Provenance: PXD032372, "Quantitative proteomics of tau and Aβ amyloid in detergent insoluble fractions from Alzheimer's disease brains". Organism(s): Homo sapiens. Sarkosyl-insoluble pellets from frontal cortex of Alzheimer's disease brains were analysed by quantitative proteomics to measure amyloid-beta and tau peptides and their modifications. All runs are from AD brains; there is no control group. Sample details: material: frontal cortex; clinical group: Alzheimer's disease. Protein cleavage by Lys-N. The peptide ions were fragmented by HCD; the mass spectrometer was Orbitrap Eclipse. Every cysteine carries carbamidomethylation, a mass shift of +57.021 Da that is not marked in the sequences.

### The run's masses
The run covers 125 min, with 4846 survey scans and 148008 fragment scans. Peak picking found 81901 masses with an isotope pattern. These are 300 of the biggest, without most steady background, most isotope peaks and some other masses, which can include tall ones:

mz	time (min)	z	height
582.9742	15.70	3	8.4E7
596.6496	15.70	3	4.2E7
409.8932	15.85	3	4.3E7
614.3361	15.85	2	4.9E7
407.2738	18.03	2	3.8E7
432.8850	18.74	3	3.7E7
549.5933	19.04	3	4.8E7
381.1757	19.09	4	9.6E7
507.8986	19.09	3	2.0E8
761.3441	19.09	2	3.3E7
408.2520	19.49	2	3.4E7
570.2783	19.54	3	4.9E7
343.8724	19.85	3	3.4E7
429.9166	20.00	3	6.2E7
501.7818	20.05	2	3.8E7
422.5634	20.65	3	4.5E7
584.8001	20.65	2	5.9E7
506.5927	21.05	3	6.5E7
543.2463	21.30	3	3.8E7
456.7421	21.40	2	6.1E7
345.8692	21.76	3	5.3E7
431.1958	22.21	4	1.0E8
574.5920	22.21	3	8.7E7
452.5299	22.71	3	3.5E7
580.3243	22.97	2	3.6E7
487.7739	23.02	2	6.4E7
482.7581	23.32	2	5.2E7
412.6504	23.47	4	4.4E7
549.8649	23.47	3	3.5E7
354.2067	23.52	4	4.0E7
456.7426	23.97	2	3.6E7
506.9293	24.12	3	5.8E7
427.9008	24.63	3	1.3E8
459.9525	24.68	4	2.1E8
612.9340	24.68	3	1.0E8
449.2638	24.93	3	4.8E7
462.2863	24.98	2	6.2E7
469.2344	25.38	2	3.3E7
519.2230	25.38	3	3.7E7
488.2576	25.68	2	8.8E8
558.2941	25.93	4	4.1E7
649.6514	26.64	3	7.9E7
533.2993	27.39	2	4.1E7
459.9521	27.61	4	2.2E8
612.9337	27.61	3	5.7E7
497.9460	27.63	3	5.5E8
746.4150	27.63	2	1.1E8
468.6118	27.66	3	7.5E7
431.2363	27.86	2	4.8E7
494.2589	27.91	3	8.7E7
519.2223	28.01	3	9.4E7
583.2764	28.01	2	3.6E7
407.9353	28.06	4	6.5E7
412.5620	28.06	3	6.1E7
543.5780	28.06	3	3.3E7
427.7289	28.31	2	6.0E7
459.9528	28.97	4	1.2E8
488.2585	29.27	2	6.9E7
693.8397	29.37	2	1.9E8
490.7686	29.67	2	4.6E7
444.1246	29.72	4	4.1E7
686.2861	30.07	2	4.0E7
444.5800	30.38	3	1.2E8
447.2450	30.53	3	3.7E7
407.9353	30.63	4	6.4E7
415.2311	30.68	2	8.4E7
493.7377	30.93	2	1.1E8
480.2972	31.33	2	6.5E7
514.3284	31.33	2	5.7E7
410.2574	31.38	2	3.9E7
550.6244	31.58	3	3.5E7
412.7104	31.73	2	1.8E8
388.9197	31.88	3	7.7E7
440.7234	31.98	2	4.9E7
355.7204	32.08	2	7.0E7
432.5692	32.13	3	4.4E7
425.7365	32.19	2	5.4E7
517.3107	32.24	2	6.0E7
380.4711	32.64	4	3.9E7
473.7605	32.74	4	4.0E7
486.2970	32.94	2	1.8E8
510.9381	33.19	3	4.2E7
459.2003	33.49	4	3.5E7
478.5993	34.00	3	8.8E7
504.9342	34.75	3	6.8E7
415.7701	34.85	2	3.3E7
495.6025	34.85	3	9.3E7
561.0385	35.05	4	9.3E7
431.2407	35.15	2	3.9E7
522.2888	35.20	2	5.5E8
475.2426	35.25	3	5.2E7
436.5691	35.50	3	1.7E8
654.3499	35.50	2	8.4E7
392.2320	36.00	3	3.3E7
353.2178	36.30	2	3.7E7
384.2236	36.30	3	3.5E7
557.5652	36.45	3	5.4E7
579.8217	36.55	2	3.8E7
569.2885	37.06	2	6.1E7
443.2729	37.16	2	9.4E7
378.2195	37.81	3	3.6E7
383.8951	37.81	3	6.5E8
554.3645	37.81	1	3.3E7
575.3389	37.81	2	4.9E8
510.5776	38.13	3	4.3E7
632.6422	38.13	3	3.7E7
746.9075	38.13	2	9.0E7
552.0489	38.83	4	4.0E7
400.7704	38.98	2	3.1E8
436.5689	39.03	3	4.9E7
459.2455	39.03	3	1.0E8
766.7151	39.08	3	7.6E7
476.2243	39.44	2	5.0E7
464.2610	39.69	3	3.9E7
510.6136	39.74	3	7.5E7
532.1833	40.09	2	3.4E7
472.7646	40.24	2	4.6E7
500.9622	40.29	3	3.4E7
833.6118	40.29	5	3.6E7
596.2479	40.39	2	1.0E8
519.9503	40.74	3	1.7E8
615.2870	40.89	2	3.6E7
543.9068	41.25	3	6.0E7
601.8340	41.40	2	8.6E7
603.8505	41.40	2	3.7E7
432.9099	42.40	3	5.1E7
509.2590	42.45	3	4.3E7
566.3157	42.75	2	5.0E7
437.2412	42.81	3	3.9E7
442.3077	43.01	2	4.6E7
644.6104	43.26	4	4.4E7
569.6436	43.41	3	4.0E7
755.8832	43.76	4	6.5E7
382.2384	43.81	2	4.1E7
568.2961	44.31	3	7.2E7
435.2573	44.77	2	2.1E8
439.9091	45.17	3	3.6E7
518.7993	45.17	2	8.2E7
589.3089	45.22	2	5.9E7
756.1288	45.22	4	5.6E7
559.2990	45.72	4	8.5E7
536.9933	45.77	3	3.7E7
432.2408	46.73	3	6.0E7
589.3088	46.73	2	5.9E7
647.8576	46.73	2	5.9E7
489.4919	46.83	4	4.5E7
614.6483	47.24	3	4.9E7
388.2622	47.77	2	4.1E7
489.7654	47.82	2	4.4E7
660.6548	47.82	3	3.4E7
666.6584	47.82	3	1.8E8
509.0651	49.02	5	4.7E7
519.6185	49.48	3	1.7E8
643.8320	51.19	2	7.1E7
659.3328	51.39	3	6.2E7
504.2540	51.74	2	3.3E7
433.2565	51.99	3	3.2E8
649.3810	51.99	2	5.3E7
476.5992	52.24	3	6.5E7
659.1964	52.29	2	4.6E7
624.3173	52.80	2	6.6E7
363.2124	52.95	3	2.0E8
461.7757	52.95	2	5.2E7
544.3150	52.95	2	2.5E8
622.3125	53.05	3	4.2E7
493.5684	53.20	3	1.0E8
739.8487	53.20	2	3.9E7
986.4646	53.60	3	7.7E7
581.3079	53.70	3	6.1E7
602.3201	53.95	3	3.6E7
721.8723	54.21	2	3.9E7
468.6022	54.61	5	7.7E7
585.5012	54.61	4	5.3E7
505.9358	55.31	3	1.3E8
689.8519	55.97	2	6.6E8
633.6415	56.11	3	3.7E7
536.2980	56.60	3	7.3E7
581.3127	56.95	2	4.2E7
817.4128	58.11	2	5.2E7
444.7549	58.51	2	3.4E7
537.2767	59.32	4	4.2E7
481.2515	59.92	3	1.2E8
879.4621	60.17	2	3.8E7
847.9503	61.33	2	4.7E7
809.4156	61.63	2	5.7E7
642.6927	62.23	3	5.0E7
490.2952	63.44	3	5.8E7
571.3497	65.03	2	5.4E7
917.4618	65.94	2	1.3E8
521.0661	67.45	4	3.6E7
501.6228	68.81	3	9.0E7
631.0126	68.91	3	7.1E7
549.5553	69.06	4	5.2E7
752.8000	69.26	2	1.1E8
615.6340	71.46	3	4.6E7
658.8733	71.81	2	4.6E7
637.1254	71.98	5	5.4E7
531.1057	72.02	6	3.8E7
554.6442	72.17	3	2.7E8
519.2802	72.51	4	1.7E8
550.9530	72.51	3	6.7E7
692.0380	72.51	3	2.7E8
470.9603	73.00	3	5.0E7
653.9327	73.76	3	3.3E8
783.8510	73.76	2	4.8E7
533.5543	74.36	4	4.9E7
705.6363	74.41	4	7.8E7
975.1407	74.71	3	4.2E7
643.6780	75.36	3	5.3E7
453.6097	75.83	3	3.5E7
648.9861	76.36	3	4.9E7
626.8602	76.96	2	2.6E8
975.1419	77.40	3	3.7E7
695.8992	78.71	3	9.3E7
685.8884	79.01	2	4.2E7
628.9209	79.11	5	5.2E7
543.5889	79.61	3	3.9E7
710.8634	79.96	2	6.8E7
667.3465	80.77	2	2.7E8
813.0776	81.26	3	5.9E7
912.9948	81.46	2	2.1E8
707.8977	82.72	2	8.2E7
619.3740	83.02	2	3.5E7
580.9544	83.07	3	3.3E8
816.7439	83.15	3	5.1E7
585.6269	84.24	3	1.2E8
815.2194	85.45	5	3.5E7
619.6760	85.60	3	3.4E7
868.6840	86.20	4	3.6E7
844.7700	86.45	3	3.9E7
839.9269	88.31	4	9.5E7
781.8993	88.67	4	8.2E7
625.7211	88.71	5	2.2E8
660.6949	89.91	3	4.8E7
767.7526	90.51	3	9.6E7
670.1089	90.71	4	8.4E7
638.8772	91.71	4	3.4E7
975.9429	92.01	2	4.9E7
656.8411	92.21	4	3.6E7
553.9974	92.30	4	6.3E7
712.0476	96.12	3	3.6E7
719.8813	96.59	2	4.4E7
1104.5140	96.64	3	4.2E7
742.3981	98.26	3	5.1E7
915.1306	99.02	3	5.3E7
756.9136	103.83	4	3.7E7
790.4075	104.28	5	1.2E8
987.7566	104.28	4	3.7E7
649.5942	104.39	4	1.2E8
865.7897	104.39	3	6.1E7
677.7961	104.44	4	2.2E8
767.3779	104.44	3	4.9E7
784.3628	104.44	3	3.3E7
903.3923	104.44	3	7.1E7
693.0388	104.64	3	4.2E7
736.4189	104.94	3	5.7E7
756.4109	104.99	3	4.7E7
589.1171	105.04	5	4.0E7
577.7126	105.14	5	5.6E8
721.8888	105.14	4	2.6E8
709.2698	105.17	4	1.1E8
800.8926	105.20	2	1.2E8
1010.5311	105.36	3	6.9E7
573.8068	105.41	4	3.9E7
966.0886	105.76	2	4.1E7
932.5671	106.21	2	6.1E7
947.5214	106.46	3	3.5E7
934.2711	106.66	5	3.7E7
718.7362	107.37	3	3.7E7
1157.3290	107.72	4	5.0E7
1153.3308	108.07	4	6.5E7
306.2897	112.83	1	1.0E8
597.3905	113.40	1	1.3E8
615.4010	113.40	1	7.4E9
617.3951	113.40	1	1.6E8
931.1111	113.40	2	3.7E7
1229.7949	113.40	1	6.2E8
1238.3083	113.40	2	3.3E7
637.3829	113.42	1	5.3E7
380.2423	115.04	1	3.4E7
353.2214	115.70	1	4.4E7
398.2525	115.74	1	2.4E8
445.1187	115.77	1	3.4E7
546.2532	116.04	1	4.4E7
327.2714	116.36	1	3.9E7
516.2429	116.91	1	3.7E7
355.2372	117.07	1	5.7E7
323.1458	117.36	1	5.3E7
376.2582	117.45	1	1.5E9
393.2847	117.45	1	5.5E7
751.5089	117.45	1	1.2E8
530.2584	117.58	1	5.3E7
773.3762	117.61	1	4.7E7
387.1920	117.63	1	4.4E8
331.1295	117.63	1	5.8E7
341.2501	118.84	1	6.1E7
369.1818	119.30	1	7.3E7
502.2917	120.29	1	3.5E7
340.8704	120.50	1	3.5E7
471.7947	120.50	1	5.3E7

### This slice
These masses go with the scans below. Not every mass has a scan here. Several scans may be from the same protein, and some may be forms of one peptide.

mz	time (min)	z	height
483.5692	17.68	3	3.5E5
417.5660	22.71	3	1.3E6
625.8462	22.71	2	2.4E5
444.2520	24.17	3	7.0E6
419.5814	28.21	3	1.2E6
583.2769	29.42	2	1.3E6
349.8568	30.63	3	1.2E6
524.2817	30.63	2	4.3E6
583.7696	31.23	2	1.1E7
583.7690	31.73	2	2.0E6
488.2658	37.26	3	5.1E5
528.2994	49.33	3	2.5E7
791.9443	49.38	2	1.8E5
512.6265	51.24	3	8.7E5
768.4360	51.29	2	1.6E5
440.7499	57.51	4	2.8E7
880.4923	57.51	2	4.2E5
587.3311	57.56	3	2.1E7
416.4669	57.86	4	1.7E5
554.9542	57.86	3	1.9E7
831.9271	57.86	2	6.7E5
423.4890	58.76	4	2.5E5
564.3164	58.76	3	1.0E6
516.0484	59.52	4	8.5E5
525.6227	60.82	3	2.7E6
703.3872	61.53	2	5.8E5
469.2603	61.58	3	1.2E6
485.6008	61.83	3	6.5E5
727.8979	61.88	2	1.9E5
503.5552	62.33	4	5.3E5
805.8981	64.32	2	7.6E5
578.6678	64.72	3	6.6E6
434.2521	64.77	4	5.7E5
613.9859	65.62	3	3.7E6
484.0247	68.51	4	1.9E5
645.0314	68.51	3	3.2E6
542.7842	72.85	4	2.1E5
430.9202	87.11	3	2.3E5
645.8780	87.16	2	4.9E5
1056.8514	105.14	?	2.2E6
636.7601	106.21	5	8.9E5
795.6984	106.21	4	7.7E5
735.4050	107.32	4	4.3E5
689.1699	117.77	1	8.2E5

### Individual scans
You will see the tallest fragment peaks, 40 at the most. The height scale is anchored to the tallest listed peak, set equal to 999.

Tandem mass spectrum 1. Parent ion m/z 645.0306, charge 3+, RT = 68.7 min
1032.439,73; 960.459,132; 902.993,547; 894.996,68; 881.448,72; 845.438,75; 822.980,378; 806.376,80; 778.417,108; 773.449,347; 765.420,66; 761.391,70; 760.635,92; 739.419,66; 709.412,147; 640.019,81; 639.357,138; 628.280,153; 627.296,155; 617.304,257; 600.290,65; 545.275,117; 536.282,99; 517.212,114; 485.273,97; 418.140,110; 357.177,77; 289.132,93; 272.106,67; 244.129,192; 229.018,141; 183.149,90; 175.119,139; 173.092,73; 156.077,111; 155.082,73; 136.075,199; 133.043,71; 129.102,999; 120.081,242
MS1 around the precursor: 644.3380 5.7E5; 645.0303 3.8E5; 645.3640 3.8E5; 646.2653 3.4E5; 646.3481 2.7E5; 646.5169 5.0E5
Matches:
* KCVQSNIVLLTQAFRR - highly likely
From: Glutaminase kidney isoform, mitochondrial (GLS, O94925)
Assignments:
175.119 → y1
778.417 → y6
709.412 → y12(2+)
773.449 → y13(2+)
822.980 → y14(2+)
902.993 → y15(2+)
289.132 → b2
761.391 → y6-NH3
272.106 → b2-NH3
639.357 → precursor-NH3(3+)
120.081 → imm(F)
133.043 → imm(C(cam))

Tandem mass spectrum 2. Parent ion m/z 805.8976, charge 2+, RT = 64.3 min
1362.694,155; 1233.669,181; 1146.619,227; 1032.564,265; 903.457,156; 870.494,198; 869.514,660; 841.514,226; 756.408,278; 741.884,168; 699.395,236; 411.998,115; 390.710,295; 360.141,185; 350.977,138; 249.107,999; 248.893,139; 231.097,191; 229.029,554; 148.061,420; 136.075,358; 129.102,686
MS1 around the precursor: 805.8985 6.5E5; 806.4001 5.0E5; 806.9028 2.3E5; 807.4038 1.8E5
Matches:
* KLTNLEGIYNSETE - almost certain
From: Unconventional myosin-Va (MYO5A, Q9Y4I1)
Assignments:
148.061 → y1
249.107 → y2
699.395 → b6
869.514 → b8
1032.564 → b9
1146.619 → b10
1233.669 → b11
1362.694 → b12
231.097 → y2-H2O
360.141 → y3-H2O
841.514 → a8
136.075 → imm(Y)

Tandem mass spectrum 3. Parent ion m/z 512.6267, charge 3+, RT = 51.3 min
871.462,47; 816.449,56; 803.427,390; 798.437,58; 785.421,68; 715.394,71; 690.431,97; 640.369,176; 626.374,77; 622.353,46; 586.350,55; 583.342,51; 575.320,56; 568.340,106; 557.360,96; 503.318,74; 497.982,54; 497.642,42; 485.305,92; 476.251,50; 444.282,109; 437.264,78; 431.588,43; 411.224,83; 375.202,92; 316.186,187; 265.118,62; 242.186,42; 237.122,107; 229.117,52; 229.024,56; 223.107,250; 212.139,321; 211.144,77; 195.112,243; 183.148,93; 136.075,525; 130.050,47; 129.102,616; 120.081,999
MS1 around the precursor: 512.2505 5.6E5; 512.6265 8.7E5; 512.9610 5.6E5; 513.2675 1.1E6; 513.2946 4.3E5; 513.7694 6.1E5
Matches:
* KLATATETYIKPIS - almost certain
From: Unconventional myosin-Va (MYO5A, Q9Y4I1)
Assignments:
316.186 → y3
444.282 → y4
557.360 → y5
242.186 → b2
485.305 → b5
586.350 → b6
715.394 → b7
816.449 → b8
568.340 → b6-H2O
798.437 → b8-H2O
136.075 → imm(Y)

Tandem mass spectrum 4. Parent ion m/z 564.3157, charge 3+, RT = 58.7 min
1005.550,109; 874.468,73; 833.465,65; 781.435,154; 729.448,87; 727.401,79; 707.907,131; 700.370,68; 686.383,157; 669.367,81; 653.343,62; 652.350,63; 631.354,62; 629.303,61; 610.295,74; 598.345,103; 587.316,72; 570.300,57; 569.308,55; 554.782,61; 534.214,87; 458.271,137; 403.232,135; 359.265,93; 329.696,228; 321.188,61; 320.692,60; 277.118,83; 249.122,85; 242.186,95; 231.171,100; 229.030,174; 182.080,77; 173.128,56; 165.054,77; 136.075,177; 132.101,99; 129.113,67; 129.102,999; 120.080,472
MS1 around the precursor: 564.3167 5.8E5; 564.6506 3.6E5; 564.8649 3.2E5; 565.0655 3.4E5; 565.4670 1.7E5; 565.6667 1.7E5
Matches:
* KNKDTVFEEQIKVL - almost certain
From: Unconventional myosin-Va (MYO5A, Q9Y4I1)
Assignments:
132.101 → y1
231.171 → y2
359.265 → y3
729.448 → y6
1005.550 → y8
587.316 → b5
686.383 → b6
833.465 → b7
610.295 → b10(2+)
652.350 → y11-NH3(2+)
569.308 → b5-H2O
669.367 → b6-NH3
120.080 → imm(F)

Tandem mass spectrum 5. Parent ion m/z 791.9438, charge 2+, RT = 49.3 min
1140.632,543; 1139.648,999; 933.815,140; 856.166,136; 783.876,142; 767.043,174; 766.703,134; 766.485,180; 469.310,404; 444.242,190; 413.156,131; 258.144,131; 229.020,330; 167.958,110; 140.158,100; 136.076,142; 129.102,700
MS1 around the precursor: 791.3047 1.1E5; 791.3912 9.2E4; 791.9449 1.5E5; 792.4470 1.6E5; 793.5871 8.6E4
Matches:
* KESVPEFPLSPPKK - highly likely
From: Stathmin (STMN1, P16949)
Assignments:
469.310 → y4
766.485 → y7
1139.648 → y10
258.144 → b2
444.242 → b4
129.102 → y1-H2O

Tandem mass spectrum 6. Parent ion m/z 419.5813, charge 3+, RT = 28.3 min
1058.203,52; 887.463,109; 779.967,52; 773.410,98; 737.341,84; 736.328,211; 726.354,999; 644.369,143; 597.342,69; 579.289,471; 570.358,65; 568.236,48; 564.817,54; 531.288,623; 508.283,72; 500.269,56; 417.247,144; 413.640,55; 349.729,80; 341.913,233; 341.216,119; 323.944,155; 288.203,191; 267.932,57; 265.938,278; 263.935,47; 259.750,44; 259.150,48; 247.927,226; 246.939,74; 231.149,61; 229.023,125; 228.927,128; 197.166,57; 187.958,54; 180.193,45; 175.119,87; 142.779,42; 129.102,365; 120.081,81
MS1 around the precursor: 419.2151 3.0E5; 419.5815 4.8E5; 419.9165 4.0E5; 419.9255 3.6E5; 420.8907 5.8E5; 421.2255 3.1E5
Matches:
* KLKNELNELR - almost certain
From: Unconventional myosin-Va (MYO5A, Q9Y4I1)
Assignments:
175.119 → y1
288.203 → y2
417.247 → y3
531.288 → y4
644.369 → y5
773.410 → y6
887.463 → y7
508.283 → y8(2+)
564.817 → y9(2+)

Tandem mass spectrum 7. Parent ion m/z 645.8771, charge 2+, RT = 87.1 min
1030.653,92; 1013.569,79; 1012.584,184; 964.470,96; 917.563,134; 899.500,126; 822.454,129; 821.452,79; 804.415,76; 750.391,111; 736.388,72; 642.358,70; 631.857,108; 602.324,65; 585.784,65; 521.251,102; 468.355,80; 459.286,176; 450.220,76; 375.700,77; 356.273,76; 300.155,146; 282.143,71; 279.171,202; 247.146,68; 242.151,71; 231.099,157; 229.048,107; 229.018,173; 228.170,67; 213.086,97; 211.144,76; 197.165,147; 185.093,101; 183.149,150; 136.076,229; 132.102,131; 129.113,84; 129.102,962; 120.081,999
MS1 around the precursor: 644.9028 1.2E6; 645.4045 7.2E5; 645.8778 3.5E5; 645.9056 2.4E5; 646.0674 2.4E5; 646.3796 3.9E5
Matches:
* KKVPLDMSLFL - highly likely
From: Unconventional myosin-Va (MYO5A, Q9Y4I1)
Assignments:
132.102 → y1
279.171 → y2
899.500 → b8
1012.584 → b9
120.081 → imm(F)

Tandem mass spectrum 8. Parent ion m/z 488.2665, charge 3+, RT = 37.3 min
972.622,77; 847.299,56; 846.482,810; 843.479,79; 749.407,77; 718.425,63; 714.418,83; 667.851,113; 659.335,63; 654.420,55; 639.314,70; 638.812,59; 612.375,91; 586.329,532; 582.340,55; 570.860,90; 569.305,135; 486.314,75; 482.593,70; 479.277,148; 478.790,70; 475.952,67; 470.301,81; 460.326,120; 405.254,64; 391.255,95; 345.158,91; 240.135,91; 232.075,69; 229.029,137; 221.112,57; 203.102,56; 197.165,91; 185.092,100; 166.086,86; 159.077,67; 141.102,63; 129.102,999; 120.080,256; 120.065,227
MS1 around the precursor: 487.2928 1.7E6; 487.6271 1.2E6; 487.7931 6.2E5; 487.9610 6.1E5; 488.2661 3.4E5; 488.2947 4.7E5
Matches:
* KCALFEKPRLSN - highly likely
From: Unconventional myosin-Va (MYO5A, Q9Y4I1)
Assignments:
586.329 → y5
714.418 → y6
843.479 → y7
667.851 → y11(2+)
569.305 → y5-NH3
659.335 → y11-NH3(2+)
482.593 → precursor-NH3(3+)
345.158 → int. CAL
120.080 → imm(F)

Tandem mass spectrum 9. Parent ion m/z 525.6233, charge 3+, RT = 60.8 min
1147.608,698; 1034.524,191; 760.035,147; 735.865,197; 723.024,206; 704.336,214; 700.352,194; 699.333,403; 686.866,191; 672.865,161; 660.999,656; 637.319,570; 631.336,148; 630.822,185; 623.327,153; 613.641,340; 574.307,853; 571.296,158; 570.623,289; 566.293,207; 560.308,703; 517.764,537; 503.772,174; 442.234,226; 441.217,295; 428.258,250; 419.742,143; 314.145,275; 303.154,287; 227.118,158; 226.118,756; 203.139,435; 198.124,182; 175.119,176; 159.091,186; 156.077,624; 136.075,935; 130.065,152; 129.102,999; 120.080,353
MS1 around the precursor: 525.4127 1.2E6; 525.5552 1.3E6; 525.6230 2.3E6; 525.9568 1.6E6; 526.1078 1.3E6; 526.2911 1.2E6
Matches:
* KQSGGKVADYIPQLA - about even
From: Glutaminase kidney isoform, mitochondrial (GLS, O94925), if the peptide is right
Assignments:
203.139 → y2
1034.524 → b10
517.764 → b10(2+)
1147.608 → b11
574.307 → b11(2+)
686.866 → b13(2+)
120.080 → b2-H2O(2+)
136.075 → imm(Y)

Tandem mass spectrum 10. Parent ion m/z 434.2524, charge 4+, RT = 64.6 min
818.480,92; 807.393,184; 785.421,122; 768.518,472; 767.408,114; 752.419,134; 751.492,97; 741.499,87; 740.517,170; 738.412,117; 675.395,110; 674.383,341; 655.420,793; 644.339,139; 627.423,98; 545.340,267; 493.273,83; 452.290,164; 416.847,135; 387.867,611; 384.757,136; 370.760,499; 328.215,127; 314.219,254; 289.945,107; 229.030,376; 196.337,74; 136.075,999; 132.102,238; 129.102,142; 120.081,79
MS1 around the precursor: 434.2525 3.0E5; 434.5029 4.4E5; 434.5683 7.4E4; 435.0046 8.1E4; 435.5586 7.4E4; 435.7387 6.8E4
Matches:
* KRISGLIYEETRGVL - highly likely
From: Histone H4 (H4C1, P62805)
Assignments:
132.102 → y1
545.340 → y5
674.383 → y6
655.420 → b6
328.215 → b6(2+)
768.518 → b7
384.757 → b7(2+)
752.419 → b13(2+)
785.421 → y7-H2O
751.492 → b7-NH3
740.517 → a7
136.075 → imm(Y)

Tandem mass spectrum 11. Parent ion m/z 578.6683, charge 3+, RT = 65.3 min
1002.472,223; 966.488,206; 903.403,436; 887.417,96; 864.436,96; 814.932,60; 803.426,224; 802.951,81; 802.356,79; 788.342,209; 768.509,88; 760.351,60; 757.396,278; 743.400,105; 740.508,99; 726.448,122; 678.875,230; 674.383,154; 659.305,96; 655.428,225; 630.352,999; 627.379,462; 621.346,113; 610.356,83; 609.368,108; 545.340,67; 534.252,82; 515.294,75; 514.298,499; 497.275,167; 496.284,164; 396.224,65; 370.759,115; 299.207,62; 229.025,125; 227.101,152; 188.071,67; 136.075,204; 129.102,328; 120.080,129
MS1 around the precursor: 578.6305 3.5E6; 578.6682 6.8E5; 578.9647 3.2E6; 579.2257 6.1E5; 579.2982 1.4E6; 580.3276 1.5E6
Same neutral mass as scan 10, at another charge. Shared peaks include scan 10's b6, b7, y5 and y6.
Matches:
* KRISGLIYEETRGVL - highly likely
From: Histone H4 (H4C1, P62805)
Assignments:
545.340 → y5
674.383 → y6
803.426 → y7
966.488 → y8
655.428 → b6
768.509 → b7
136.075 → imm(Y)

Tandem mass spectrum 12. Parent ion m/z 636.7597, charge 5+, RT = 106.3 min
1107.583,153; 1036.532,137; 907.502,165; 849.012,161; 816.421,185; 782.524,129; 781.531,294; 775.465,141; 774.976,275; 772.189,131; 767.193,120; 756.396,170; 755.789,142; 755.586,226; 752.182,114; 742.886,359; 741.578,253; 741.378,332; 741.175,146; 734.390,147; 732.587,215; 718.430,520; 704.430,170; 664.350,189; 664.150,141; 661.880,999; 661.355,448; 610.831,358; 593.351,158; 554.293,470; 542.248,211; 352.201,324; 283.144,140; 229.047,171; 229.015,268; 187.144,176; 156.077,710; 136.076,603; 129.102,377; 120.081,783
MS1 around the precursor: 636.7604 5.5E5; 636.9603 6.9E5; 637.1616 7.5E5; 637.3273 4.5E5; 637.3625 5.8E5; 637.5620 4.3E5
Matches:
* KIKQGLLPSLEDLLFYTIAEGQEKIPVH - highly likely
From: Glutaminase kidney isoform, mitochondrial (GLS, O94925)
Assignments:
156.077 → y1
352.201 → y3
907.502 → y8
1036.532 → y9
1107.583 → y10
554.293 → y10(2+)
610.831 → y11(2+)
661.355 → y12(2+)
742.886 → y13(2+)
816.421 → y14(2+)
781.531 → b7
661.880 → b12(2+)
718.430 → b13(2+)
774.976 → b14(2+)
734.390 → y13-NH3(2+)
542.248 → int. PSLED
120.081 → imm(F)
136.076 → imm(Y)

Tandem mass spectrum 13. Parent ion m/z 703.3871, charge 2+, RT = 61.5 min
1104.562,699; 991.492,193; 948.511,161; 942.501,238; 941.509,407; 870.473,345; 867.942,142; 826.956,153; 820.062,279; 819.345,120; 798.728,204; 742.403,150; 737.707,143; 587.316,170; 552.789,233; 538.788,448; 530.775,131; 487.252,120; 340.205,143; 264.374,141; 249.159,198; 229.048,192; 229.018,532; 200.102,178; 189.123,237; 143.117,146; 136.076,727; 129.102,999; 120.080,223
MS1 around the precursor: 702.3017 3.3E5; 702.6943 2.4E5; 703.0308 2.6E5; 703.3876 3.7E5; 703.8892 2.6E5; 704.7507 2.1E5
Matches:
* KDKGEIAQAYIGL - highly likely
From: Unconventional myosin-Va (MYO5A, Q9Y4I1)
Assignments:
189.123 → y2
742.403 → b7
870.473 → b8
941.509 → b9
1104.562 → b10
552.789 → b10(2+)
136.076 → imm(Y)

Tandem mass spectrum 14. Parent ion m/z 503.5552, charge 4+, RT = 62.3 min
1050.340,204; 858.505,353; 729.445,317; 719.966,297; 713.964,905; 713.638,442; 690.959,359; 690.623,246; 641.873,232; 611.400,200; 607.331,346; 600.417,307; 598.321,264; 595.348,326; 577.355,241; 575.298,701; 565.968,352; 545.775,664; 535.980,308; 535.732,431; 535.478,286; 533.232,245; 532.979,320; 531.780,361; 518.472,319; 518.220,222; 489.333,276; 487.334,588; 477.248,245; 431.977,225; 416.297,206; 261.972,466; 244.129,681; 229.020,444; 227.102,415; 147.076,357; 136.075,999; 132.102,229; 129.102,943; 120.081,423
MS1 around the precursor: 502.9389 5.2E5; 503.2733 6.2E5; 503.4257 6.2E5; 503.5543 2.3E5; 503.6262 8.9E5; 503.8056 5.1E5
Matches:
* KVATGRVLSLQEEIAKLR - highly likely
From: Unconventional myosin-Va (MYO5A, Q9Y4I1)
Assignments:
416.297 → y3
487.334 → y4
600.417 → y5
858.505 → y7
595.348 → y16(3+)
577.355 → b11(2+)
641.873 → b12(2+)

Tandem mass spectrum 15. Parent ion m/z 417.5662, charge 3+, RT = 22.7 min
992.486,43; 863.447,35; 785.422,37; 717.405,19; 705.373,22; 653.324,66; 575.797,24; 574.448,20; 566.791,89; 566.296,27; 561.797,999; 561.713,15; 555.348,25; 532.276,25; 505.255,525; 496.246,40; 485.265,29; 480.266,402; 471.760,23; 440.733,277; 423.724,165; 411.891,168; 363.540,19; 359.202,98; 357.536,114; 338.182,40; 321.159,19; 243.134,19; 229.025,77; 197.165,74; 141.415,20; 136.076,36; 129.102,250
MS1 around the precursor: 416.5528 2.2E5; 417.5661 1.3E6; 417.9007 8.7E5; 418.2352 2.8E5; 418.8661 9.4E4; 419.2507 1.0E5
Matches:
* KIEARSVERY - almost certain
From: Unconventional myosin-Va (MYO5A, Q9Y4I1)
Assignments:
338.182 → y2
566.296 → y4
653.324 → y5
440.733 → y7(2+)
505.255 → y8(2+)
561.797 → y9(2+)
992.486 → y8-NH3
496.246 → y8-H2O(2+)
411.891 → precursor-NH3(3+)
243.134 → int. IE
136.076 → imm(Y)

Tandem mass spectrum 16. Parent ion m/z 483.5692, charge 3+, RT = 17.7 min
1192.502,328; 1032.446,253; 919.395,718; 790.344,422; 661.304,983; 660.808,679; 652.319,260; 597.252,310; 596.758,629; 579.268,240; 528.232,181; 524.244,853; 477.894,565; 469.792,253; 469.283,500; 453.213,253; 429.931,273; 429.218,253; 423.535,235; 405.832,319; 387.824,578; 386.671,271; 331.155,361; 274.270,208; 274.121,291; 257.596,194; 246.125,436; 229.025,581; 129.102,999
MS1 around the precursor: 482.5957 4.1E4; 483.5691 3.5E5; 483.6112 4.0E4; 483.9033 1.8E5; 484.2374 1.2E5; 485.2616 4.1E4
Matches:
* KKCIEEHADRY - almost certain
From: Unconventional myosin-Va (MYO5A, Q9Y4I1)
Assignments:
453.213 → y3
524.244 → y4
661.304 → y5
331.155 → y5(2+)
790.344 → y6
919.395 → y7
1192.502 → y9
596.758 → y9(2+)
660.808 → y10(2+)
129.102 → b2(2+)
386.671 → y6-H2O(2+)
477.894 → precursor-NH3(3+)
246.125 → int. CI-CO
274.121 → int. CI

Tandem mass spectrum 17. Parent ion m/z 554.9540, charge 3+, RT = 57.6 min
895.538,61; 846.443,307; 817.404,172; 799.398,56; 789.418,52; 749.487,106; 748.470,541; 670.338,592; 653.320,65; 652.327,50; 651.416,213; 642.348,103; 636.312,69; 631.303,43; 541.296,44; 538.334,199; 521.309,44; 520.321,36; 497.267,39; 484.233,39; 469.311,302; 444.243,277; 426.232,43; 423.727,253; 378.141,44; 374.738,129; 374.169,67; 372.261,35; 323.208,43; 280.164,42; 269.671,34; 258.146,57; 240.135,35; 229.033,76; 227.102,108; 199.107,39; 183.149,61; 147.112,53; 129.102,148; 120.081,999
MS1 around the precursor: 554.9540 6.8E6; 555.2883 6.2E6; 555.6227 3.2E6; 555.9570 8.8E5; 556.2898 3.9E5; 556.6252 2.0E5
Against scan 5, this peptide measures about 79.97 Da heavier. Recurring here: that scan's b2, b4 and y4. Moved by the same mass: that scan's y7 to 846.443.
Matches:
* KESVPEFPLS[Phospho]PPKK - almost certain
From: Stathmin (STMN1, P16949)
Assignments:
147.112 → y1
372.261 → y3
469.311 → y4
636.312 → y5
846.443 → y7
423.727 → y7(2+)
497.267 → y8(2+)
258.146 → b2
444.243 → b4
541.296 → b5
670.338 → b6
817.404 → b7
129.102 → y1-H2O
538.334 → y5-H3PO4
269.671 → y5-H3PO4(2+)
651.416 → y6-H3PO4
748.470 → y7-H3PO4
374.738 → y7-H3PO4(2+)
895.538 → y8-H3PO4
240.135 → b2-H2O
426.232 → b4-H2O
652.327 → b6-H2O
653.320 → b6-NH3
799.398 → b7-H2O
642.348 → a6
199.107 → int. PE-CO
227.102 → int. PE
323.208 → int. PPK
374.169 → int. PEF
378.141 → int. PLS[Phospho]
120.081 → imm(F)

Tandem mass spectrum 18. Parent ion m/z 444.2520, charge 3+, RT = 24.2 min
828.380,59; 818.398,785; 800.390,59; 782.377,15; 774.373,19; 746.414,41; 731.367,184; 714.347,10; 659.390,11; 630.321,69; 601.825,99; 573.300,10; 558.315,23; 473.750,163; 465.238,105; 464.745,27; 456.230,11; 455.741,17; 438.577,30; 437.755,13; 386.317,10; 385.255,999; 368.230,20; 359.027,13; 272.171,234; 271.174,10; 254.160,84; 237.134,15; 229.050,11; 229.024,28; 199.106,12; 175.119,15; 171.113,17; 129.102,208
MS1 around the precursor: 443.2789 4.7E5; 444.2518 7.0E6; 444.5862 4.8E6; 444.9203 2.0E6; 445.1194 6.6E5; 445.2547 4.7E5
Matches:
* KSTGLRTSDPRL - highly likely
From: Glutaminase kidney isoform, mitochondrial (GLS, O94925)
Assignments:
385.255 → y3
558.315 → y10(2+)
601.825 → y11(2+)
473.750 → b9(2+)
271.174 → y2-NH3
368.230 → y3-NH3
199.106 → b2-NH3
464.745 → b9-H2O(2+)
465.238 → b9-NH3(2+)
438.577 → precursor-NH3(3+)
171.113 → int. GL
254.160 → int. PR

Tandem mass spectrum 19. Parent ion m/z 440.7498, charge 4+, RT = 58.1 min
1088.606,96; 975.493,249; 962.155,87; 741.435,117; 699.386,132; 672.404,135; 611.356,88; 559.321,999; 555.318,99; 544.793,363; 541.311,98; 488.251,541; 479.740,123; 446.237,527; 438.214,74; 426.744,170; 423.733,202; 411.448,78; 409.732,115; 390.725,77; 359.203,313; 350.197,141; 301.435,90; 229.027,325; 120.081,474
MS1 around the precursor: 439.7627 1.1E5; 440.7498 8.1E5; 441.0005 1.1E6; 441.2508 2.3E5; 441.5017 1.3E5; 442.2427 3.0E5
Matches:
* KRASGQAFELILSPRS - highly likely
From: Stathmin (STMN1, P16949)
Assignments:
359.203 → y3
446.237 → y4
559.321 → y5
672.404 → y6
699.386 → b7
350.197 → b7(2+)
423.733 → b8(2+)
975.493 → b9
488.251 → b9(2+)
1088.606 → b10
544.793 → b10(2+)
541.311 → y5-H2O
479.740 → b9-NH3(2+)
120.081 → imm(F)

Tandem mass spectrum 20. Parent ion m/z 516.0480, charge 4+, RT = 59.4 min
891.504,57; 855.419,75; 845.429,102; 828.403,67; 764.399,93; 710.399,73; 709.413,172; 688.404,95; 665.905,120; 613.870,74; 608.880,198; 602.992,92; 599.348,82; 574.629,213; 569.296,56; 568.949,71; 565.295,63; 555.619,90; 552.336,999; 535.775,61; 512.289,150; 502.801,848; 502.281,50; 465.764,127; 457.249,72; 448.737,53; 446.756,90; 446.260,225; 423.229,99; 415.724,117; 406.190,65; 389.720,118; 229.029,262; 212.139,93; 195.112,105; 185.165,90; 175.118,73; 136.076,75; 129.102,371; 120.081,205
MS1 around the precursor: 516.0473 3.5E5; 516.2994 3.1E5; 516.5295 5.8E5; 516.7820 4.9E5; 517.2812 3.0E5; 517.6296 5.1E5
Matches:
* KKCVQSNIVLLTQAFRR - almost certain
From: Glutaminase kidney isoform, mitochondrial (GLS, O94925)
Assignments:
175.118 → y1
389.720 → y6(2+)
891.504 → y7
446.260 → y7(2+)
502.801 → y8(2+)
552.336 → y9(2+)
608.880 → y10(2+)
665.905 → y11(2+)
709.413 → y12(2+)
129.102 → b2(2+)
845.429 → b7
828.403 → b7-NH3
120.081 → imm(F)

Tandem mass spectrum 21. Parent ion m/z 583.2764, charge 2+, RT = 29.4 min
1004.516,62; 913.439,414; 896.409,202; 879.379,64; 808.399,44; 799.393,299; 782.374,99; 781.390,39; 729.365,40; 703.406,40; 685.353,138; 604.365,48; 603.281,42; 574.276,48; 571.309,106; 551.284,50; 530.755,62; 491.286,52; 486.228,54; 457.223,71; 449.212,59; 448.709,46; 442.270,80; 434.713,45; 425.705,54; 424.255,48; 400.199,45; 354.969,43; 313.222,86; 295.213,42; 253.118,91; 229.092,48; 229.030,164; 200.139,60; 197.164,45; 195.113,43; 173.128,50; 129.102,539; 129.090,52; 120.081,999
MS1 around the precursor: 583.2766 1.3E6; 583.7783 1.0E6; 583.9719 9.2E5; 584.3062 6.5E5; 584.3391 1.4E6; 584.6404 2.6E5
Matches:
* KAIEENNNFS - more likely than not
* KALEENNNFS - less likely
The sequence fits with Ile and with Leu.
From: Stathmin (STMN1, P16949) (or a close relative)
Assignments under the best match:
253.118 → y2
200.139 → b2
313.222 → b3
442.270 → b4
571.309 → b5
685.353 → b6
799.393 → b7
400.199 → b7(2+)
913.439 → b8
457.223 → b8(2+)
530.755 → b9(2+)
295.213 → b3-H2O
424.255 → b4-H2O
781.390 → b7-H2O
782.374 → b7-NH3
896.409 → b8-NH3
448.709 → b8-NH3(2+)
574.276 → precursor-H2O(2+)
229.092 → int. NN
120.081 → imm(F)

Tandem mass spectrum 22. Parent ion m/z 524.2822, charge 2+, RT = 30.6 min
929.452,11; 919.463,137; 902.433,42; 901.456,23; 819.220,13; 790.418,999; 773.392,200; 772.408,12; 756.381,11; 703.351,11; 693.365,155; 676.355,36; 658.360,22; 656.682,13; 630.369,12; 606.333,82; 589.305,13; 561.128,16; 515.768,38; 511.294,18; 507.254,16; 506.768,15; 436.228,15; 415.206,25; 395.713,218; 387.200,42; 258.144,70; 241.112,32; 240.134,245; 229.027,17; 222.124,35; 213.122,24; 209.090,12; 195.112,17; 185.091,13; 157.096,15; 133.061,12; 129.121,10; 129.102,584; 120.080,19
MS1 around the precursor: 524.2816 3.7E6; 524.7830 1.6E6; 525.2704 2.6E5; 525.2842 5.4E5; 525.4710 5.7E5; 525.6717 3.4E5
Matches:
* KEPSGLRFN - almost certain
From: Glutaminase kidney isoform, mitochondrial (GLS, O94925)
Assignments:
133.061 → y1
436.228 → y3
606.333 → y5
693.365 → y6
790.418 → y7
395.713 → y7(2+)
919.463 → y8
258.144 → b2
589.305 → y5-NH3
772.408 → y7-H2O
773.392 → y7-NH3
387.200 → y7-NH3(2+)
901.456 → y8-H2O
902.433 → y8-NH3
240.134 → b2-H2O
515.768 → precursor-NH3(2+)
157.096 → int. PS-CO
185.091 → int. PS
511.294 → int. PSGLR
658.360 → int. PSGLRF
120.080 → imm(F)

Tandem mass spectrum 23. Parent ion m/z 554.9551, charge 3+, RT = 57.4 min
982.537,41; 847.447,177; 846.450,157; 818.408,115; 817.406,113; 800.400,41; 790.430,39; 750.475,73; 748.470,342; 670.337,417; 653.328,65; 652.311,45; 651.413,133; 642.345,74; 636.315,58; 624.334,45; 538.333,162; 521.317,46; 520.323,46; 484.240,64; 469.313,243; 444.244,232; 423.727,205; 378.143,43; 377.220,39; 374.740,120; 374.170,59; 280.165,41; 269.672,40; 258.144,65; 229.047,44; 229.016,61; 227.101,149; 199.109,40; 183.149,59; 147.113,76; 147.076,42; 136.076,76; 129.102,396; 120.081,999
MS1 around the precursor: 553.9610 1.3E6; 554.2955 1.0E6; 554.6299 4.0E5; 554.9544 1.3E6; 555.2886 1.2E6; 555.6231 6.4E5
The same precursor as scan 17 and at about the same time. Shared peaks include scan 17's b4, b6, b7, y1, y4, y5, y7 and y7(2+).
Matches:
* KESVPEFPLS[Phospho]PPKK - almost certain
From: Stathmin (STMN1, P16949)
Assignments:
147.113 → y1
469.313 → y4
636.315 → y5
846.450 → y7
423.727 → y7(2+)
258.144 → b2
444.244 → b4
670.337 → b6
817.406 → b7
129.102 → y1-H2O
538.333 → y5-H3PO4
269.672 → y5-H3PO4(2+)
651.413 → y6-H3PO4
748.470 → y7-H3PO4
374.740 → y7-H3PO4(2+)
642.345 → a6
199.109 → int. PE-CO
227.101 → int. PE
374.170 → int. PEF
378.143 → int. PLS[Phospho]
120.081 → imm(F)
818.408 → b7 iso1

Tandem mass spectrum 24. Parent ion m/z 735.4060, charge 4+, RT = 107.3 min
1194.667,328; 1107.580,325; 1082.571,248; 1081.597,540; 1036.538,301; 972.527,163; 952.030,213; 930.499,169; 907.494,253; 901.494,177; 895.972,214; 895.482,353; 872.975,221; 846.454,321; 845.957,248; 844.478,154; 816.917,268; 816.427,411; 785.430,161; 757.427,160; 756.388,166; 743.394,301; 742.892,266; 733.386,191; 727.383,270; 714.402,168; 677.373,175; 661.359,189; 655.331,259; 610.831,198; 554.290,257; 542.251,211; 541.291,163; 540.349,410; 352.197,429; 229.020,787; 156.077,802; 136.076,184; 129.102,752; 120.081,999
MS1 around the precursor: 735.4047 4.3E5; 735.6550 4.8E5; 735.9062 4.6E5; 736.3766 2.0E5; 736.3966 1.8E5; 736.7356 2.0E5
Against scan 12, this peptide measures about 241.17 Da lighter. The peaks in common include that scan's y8, y9, y10, y10(2+), y11(2+), y12(2+), y13(2+) and y14(2+). Shifted by that mass, divided by the ion's charge: scan 12's b12(2+) to 541.291 (b10(2+) here).
Matches:
* KQGLLPSLEDLLFYTIAEGQEKIPVH - almost certain
From: Glutaminase kidney isoform, mitochondrial (GLS, O94925)
Assignments:
156.077 → y1
352.197 → y3
907.494 → y8
1036.538 → y9
1107.580 → y10
554.290 → y10(2+)
610.831 → y11(2+)
661.359 → y12(2+)
742.892 → y13(2+)
816.427 → y14(2+)
872.975 → y15(2+)
540.349 → b5
1081.597 → b10
541.291 → b10(2+)
1194.667 → b11
952.030 → b17(2+)
895.482 → b24(3+)
120.081 → b2-H2O(2+)
655.331 → int. PSLEDL
136.076 → imm(Y)
743.394 → y13(2+) iso1

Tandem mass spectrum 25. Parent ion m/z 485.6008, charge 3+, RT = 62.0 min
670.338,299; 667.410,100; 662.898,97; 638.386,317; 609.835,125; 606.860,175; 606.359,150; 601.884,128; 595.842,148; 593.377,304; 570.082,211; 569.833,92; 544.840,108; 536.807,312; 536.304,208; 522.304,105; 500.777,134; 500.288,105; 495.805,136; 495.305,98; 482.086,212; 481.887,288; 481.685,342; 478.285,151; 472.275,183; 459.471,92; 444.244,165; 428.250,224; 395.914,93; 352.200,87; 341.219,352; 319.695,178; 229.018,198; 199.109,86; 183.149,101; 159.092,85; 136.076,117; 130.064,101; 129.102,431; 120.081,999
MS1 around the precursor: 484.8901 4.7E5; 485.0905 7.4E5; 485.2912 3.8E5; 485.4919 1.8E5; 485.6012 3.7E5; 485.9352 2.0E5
Relative to scan 5, the neutral mass is about 128.09 Da lighter. The peaks in common include scan 5's b4. Shifted by that mass: that scan's y4 to 341.219 (y3 here), y7 to 638.386 (y6 here).
Matches:
* KESVPEFPLSPPK - highly likely
From: Stathmin (STMN1, P16949)
Assignments:
341.219 → y3
428.250 → y4
638.386 → y6
319.695 → y6(2+)
444.244 → b4
670.338 → b6
129.102 → y1-H2O
120.081 → imm(F)

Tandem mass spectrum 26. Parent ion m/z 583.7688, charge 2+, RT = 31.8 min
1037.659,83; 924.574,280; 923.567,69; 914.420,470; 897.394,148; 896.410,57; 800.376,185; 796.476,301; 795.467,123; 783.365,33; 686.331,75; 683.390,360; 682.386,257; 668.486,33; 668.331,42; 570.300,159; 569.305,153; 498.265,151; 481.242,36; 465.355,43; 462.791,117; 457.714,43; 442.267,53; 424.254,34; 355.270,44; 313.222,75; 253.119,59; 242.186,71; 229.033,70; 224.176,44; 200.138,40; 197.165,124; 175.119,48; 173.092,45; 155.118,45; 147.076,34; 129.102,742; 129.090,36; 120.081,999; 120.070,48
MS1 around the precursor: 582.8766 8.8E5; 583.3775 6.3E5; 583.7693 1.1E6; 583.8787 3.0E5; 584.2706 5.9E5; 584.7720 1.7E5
Matches:
* KAIEEN[Deamidated]NNFS - about even
* KALEEN[Deamidated]NNFS - less likely
The sequence fits with Ile and with Leu.
From: Stathmin (STMN1, P16949) (or a close relative)
Assignments under the best match:
253.119 → y2
200.138 → b2
313.222 → b3
442.267 → b4
686.331 → b6
800.376 → b7
914.420 → b8
457.714 → b8(2+)
424.254 → b4-H2O
668.331 → b6-H2O
896.410 → b8-H2O
897.394 → b8-NH3
120.081 → imm(F)

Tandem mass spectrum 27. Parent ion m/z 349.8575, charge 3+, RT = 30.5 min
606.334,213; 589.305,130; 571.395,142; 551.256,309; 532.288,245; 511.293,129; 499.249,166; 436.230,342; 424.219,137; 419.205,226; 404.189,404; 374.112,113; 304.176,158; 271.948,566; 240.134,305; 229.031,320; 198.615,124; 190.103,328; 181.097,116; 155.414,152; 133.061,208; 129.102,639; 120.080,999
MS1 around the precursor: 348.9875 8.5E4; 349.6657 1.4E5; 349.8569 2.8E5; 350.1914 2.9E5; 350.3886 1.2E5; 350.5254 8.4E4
The same neutral mass as scan 22, in a different charge state and at about the same time. Recurring here: that scan's y1, y3 and y5.
Matches:
* KEPSGLRFN - almost certain
From: Glutaminase kidney isoform, mitochondrial (GLS, O94925)
Assignments:
133.061 → y1
436.230 → y3
606.334 → y5
499.249 → b5
419.205 → y3-NH3
532.288 → y4-NH3
589.305 → y5-NH3
240.134 → b2-H2O
424.219 → b4-H2O
304.176 → int. RF
120.080 → imm(F)

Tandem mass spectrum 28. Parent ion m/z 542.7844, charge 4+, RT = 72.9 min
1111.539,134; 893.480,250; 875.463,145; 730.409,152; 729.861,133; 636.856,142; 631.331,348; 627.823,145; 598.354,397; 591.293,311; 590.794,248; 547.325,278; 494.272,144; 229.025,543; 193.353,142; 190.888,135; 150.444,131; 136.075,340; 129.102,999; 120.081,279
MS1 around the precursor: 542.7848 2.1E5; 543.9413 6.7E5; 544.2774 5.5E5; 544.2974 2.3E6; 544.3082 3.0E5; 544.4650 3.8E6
Matches:
* KYAIAVNDLGTEYVHRYVG - highly likely
From: Glutaminase kidney isoform, mitochondrial (GLS, O94925)
Assignments:
494.272 → y4
631.331 → y5
730.409 → y6
893.480 → y7
590.794 → y10(2+)
547.325 → b5
875.463 → b8
136.075 → imm(Y)
591.293 → y10(2+) iso1

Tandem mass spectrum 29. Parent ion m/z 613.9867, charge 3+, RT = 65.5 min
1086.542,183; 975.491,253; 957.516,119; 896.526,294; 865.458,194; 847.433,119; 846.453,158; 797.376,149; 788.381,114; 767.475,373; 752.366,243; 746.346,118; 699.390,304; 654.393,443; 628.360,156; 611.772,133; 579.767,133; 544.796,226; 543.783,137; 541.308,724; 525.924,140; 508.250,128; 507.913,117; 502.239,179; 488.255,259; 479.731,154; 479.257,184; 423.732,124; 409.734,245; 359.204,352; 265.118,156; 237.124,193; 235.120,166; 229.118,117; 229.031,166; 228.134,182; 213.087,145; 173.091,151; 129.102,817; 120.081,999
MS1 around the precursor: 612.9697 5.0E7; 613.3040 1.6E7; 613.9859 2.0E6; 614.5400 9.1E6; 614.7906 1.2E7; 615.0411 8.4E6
Against scan 19, this peptide measures about 79.97 Da heavier. Recurring here: scan 19's b7, b8(2+), b9, b9(2+), b10(2+) and y3. Moved by the same mass: scan 19's y6 to 752.366.
Matches:
* KRASGQAFELILS[Phospho]PRS - highly likely
From: Stathmin (STMN1, P16949)
Assignments:
359.204 → y3
752.366 → y6
865.458 → y7
628.360 → b6
699.390 → b7
846.453 → b8
423.732 → b8(2+)
975.491 → b9
488.255 → b9(2+)
544.796 → b10(2+)
541.308 → y5-H3PO4
654.393 → y6-H3PO4
767.475 → y7-H3PO4
847.433 → y7-H2O
896.526 → y8-H3PO4
479.257 → b9-H2O(2+)
120.081 → imm(F)

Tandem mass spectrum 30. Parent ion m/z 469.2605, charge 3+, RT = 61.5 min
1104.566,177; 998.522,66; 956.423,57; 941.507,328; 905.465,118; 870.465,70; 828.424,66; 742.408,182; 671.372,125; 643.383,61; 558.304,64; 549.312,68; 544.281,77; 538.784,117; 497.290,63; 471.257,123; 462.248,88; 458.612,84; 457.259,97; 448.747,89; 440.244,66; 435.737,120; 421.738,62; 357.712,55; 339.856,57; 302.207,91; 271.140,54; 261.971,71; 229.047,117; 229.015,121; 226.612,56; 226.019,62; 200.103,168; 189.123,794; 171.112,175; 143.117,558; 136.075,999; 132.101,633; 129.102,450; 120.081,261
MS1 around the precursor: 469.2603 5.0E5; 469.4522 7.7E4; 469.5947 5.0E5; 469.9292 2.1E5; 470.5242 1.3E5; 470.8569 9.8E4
Same neutral mass as scan 13, at another charge and at about the same time. Shared peaks include that scan's b7, b8, b9, b10 and y2.
Matches:
* KDKGEIAQAYIGL - almost certain
From: Unconventional myosin-Va (MYO5A, Q9Y4I1)
Assignments:
132.101 → y1
189.123 → y2
302.207 → y3
671.372 → b6
742.408 → b7
870.465 → b8
435.737 → b8(2+)
941.507 → b9
471.257 → b9(2+)
1104.566 → b10
171.112 → y2-H2O
462.248 → b9-H2O(2+)
200.103 → int. AQ
271.140 → int. AQA
136.075 → imm(Y)

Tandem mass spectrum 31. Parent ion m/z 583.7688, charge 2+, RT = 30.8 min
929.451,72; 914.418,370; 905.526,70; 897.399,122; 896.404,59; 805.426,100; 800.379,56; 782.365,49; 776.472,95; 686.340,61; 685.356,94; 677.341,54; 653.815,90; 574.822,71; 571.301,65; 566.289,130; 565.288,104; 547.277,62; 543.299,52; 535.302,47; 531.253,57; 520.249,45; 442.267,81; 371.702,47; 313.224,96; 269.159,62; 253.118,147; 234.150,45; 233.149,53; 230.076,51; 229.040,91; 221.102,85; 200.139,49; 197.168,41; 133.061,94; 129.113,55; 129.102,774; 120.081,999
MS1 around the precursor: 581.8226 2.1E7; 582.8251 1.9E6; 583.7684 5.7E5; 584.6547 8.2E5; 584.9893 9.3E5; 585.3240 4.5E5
Matches:
* KAIEEN[Deamidated]NNFS - less likely
* KAIEENN[Deamidated]NFS - less likely
* KALEENN[Deamidated]NFS - less likely
From: Stathmin (STMN1, P16949) (or a close relative)
Assignments under the best match:
253.118 → y2
200.139 → b2
313.224 → b3
442.267 → b4
571.301 → b5
686.340 → b6
800.379 → b7
914.418 → b8
531.253 → b9(2+)
782.365 → b7-H2O
896.404 → b8-H2O
897.399 → b8-NH3
230.076 → int. N[Deamidated]N
120.081 → imm(F)

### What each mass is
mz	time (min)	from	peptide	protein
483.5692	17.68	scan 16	KKCIEEHADRY	MYO5A
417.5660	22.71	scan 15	KIEARSVERY	MYO5A
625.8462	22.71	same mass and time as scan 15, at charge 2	KIEARSVERY	MYO5A
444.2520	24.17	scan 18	KSTGLRTSDPRL	GLS
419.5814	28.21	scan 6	KLKNELNELR	MYO5A
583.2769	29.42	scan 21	KAIEENNNFS (I or L uncertain)	STMN1 (or a close relative)
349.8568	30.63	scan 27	KEPSGLRFN	GLS
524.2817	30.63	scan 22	KEPSGLRFN	GLS
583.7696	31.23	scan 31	KAIEEN[Deamidated]NNFS (site uncertain)	STMN1 (or a close relative)
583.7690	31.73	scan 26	KAIEEN[Deamidated]NNFS (I or L uncertain)	STMN1 (or a close relative)
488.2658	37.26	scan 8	KCALFEKPRLSN	MYO5A
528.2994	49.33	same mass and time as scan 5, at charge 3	KESVPEFPLSPPKK	STMN1
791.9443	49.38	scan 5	KESVPEFPLSPPKK	STMN1
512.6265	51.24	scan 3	KLATATETYIKPIS	MYO5A
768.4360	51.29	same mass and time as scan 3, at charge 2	KLATATETYIKPIS	MYO5A
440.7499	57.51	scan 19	KRASGQAFELILSPRS	STMN1
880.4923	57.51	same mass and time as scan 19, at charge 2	KRASGQAFELILSPRS	STMN1
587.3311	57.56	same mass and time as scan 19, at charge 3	KRASGQAFELILSPRS	STMN1
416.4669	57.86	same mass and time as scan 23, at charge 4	KESVPEFPLS[Phospho]PPKK	STMN1
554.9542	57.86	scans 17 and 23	KESVPEFPLS[Phospho]PPKK	STMN1
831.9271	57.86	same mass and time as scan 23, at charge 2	KESVPEFPLS[Phospho]PPKK	STMN1
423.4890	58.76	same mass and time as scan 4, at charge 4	KNKDTVFEEQIKVL	MYO5A
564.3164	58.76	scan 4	KNKDTVFEEQIKVL	MYO5A
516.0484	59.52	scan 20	KKCVQSNIVLLTQAFRR	GLS
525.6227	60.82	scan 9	KQSGGKVADYIPQLA (uncertain)	GLS, if the peptide is right
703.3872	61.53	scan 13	KDKGEIAQAYIGL	MYO5A
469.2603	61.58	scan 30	KDKGEIAQAYIGL	MYO5A
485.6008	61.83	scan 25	KESVPEFPLSPPK	STMN1
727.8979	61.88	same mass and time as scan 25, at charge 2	KESVPEFPLSPPK	STMN1
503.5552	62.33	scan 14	KVATGRVLSLQEEIAKLR	MYO5A
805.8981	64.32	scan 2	KLTNLEGIYNSETE	MYO5A
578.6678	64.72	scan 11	KRISGLIYEETRGVL	H4C1
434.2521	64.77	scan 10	KRISGLIYEETRGVL	H4C1
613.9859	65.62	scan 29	KRASGQAFELILS[Phospho]PRS	STMN1
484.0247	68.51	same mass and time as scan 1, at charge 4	KCVQSNIVLLTQAFRR	GLS
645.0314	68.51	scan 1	KCVQSNIVLLTQAFRR	GLS
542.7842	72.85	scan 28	KYAIAVNDLGTEYVHRYVG	GLS
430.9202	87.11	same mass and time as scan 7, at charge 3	KKVPLDMSLFL	MYO5A
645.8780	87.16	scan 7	KKVPLDMSLFL	MYO5A
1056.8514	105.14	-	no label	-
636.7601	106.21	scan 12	KIKQGLLPSLEDLLFYTIAEGQEKIPVH	GLS
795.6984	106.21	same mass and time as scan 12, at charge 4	KIKQGLLPSLEDLLFYTIAEGQEKIPVH	GLS
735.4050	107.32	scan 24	KQGLLPSLEDLLFYTIAEGQEKIPVH	GLS
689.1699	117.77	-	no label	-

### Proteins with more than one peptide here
- Scans 1, 12, 18, 20, 22, 24, 27 and 28: 7 peptides of Glutaminase kidney isoform, mitochondrial (GLS, O94925). These scans cover residues 130-157, 164-175, 201-217 and 292-319 of its 669 residues. Scan 9 may belong here too.
- Scans 2, 3, 4, 6, 7, 8, 13, 14, 15, 16 and 30: 10 peptides of Unconventional myosin-Va (MYO5A, Q9Y4I1). These scans cover residues 379-392, 534-545, 567-580, 909-918, 949-962, 979-996, 1006-1016, 1146-1156, 1217-1226 and 1303-1315 of its 1855 residues.
- Scans 5, 17, 19, 21, 23, 25, 26, 29 and 31: 4 peptides of Stathmin (STMN1, P16949). These scans cover residues 13-42 and 85-94 of its 149 residues. 1 of the peptides could also come from a close relative.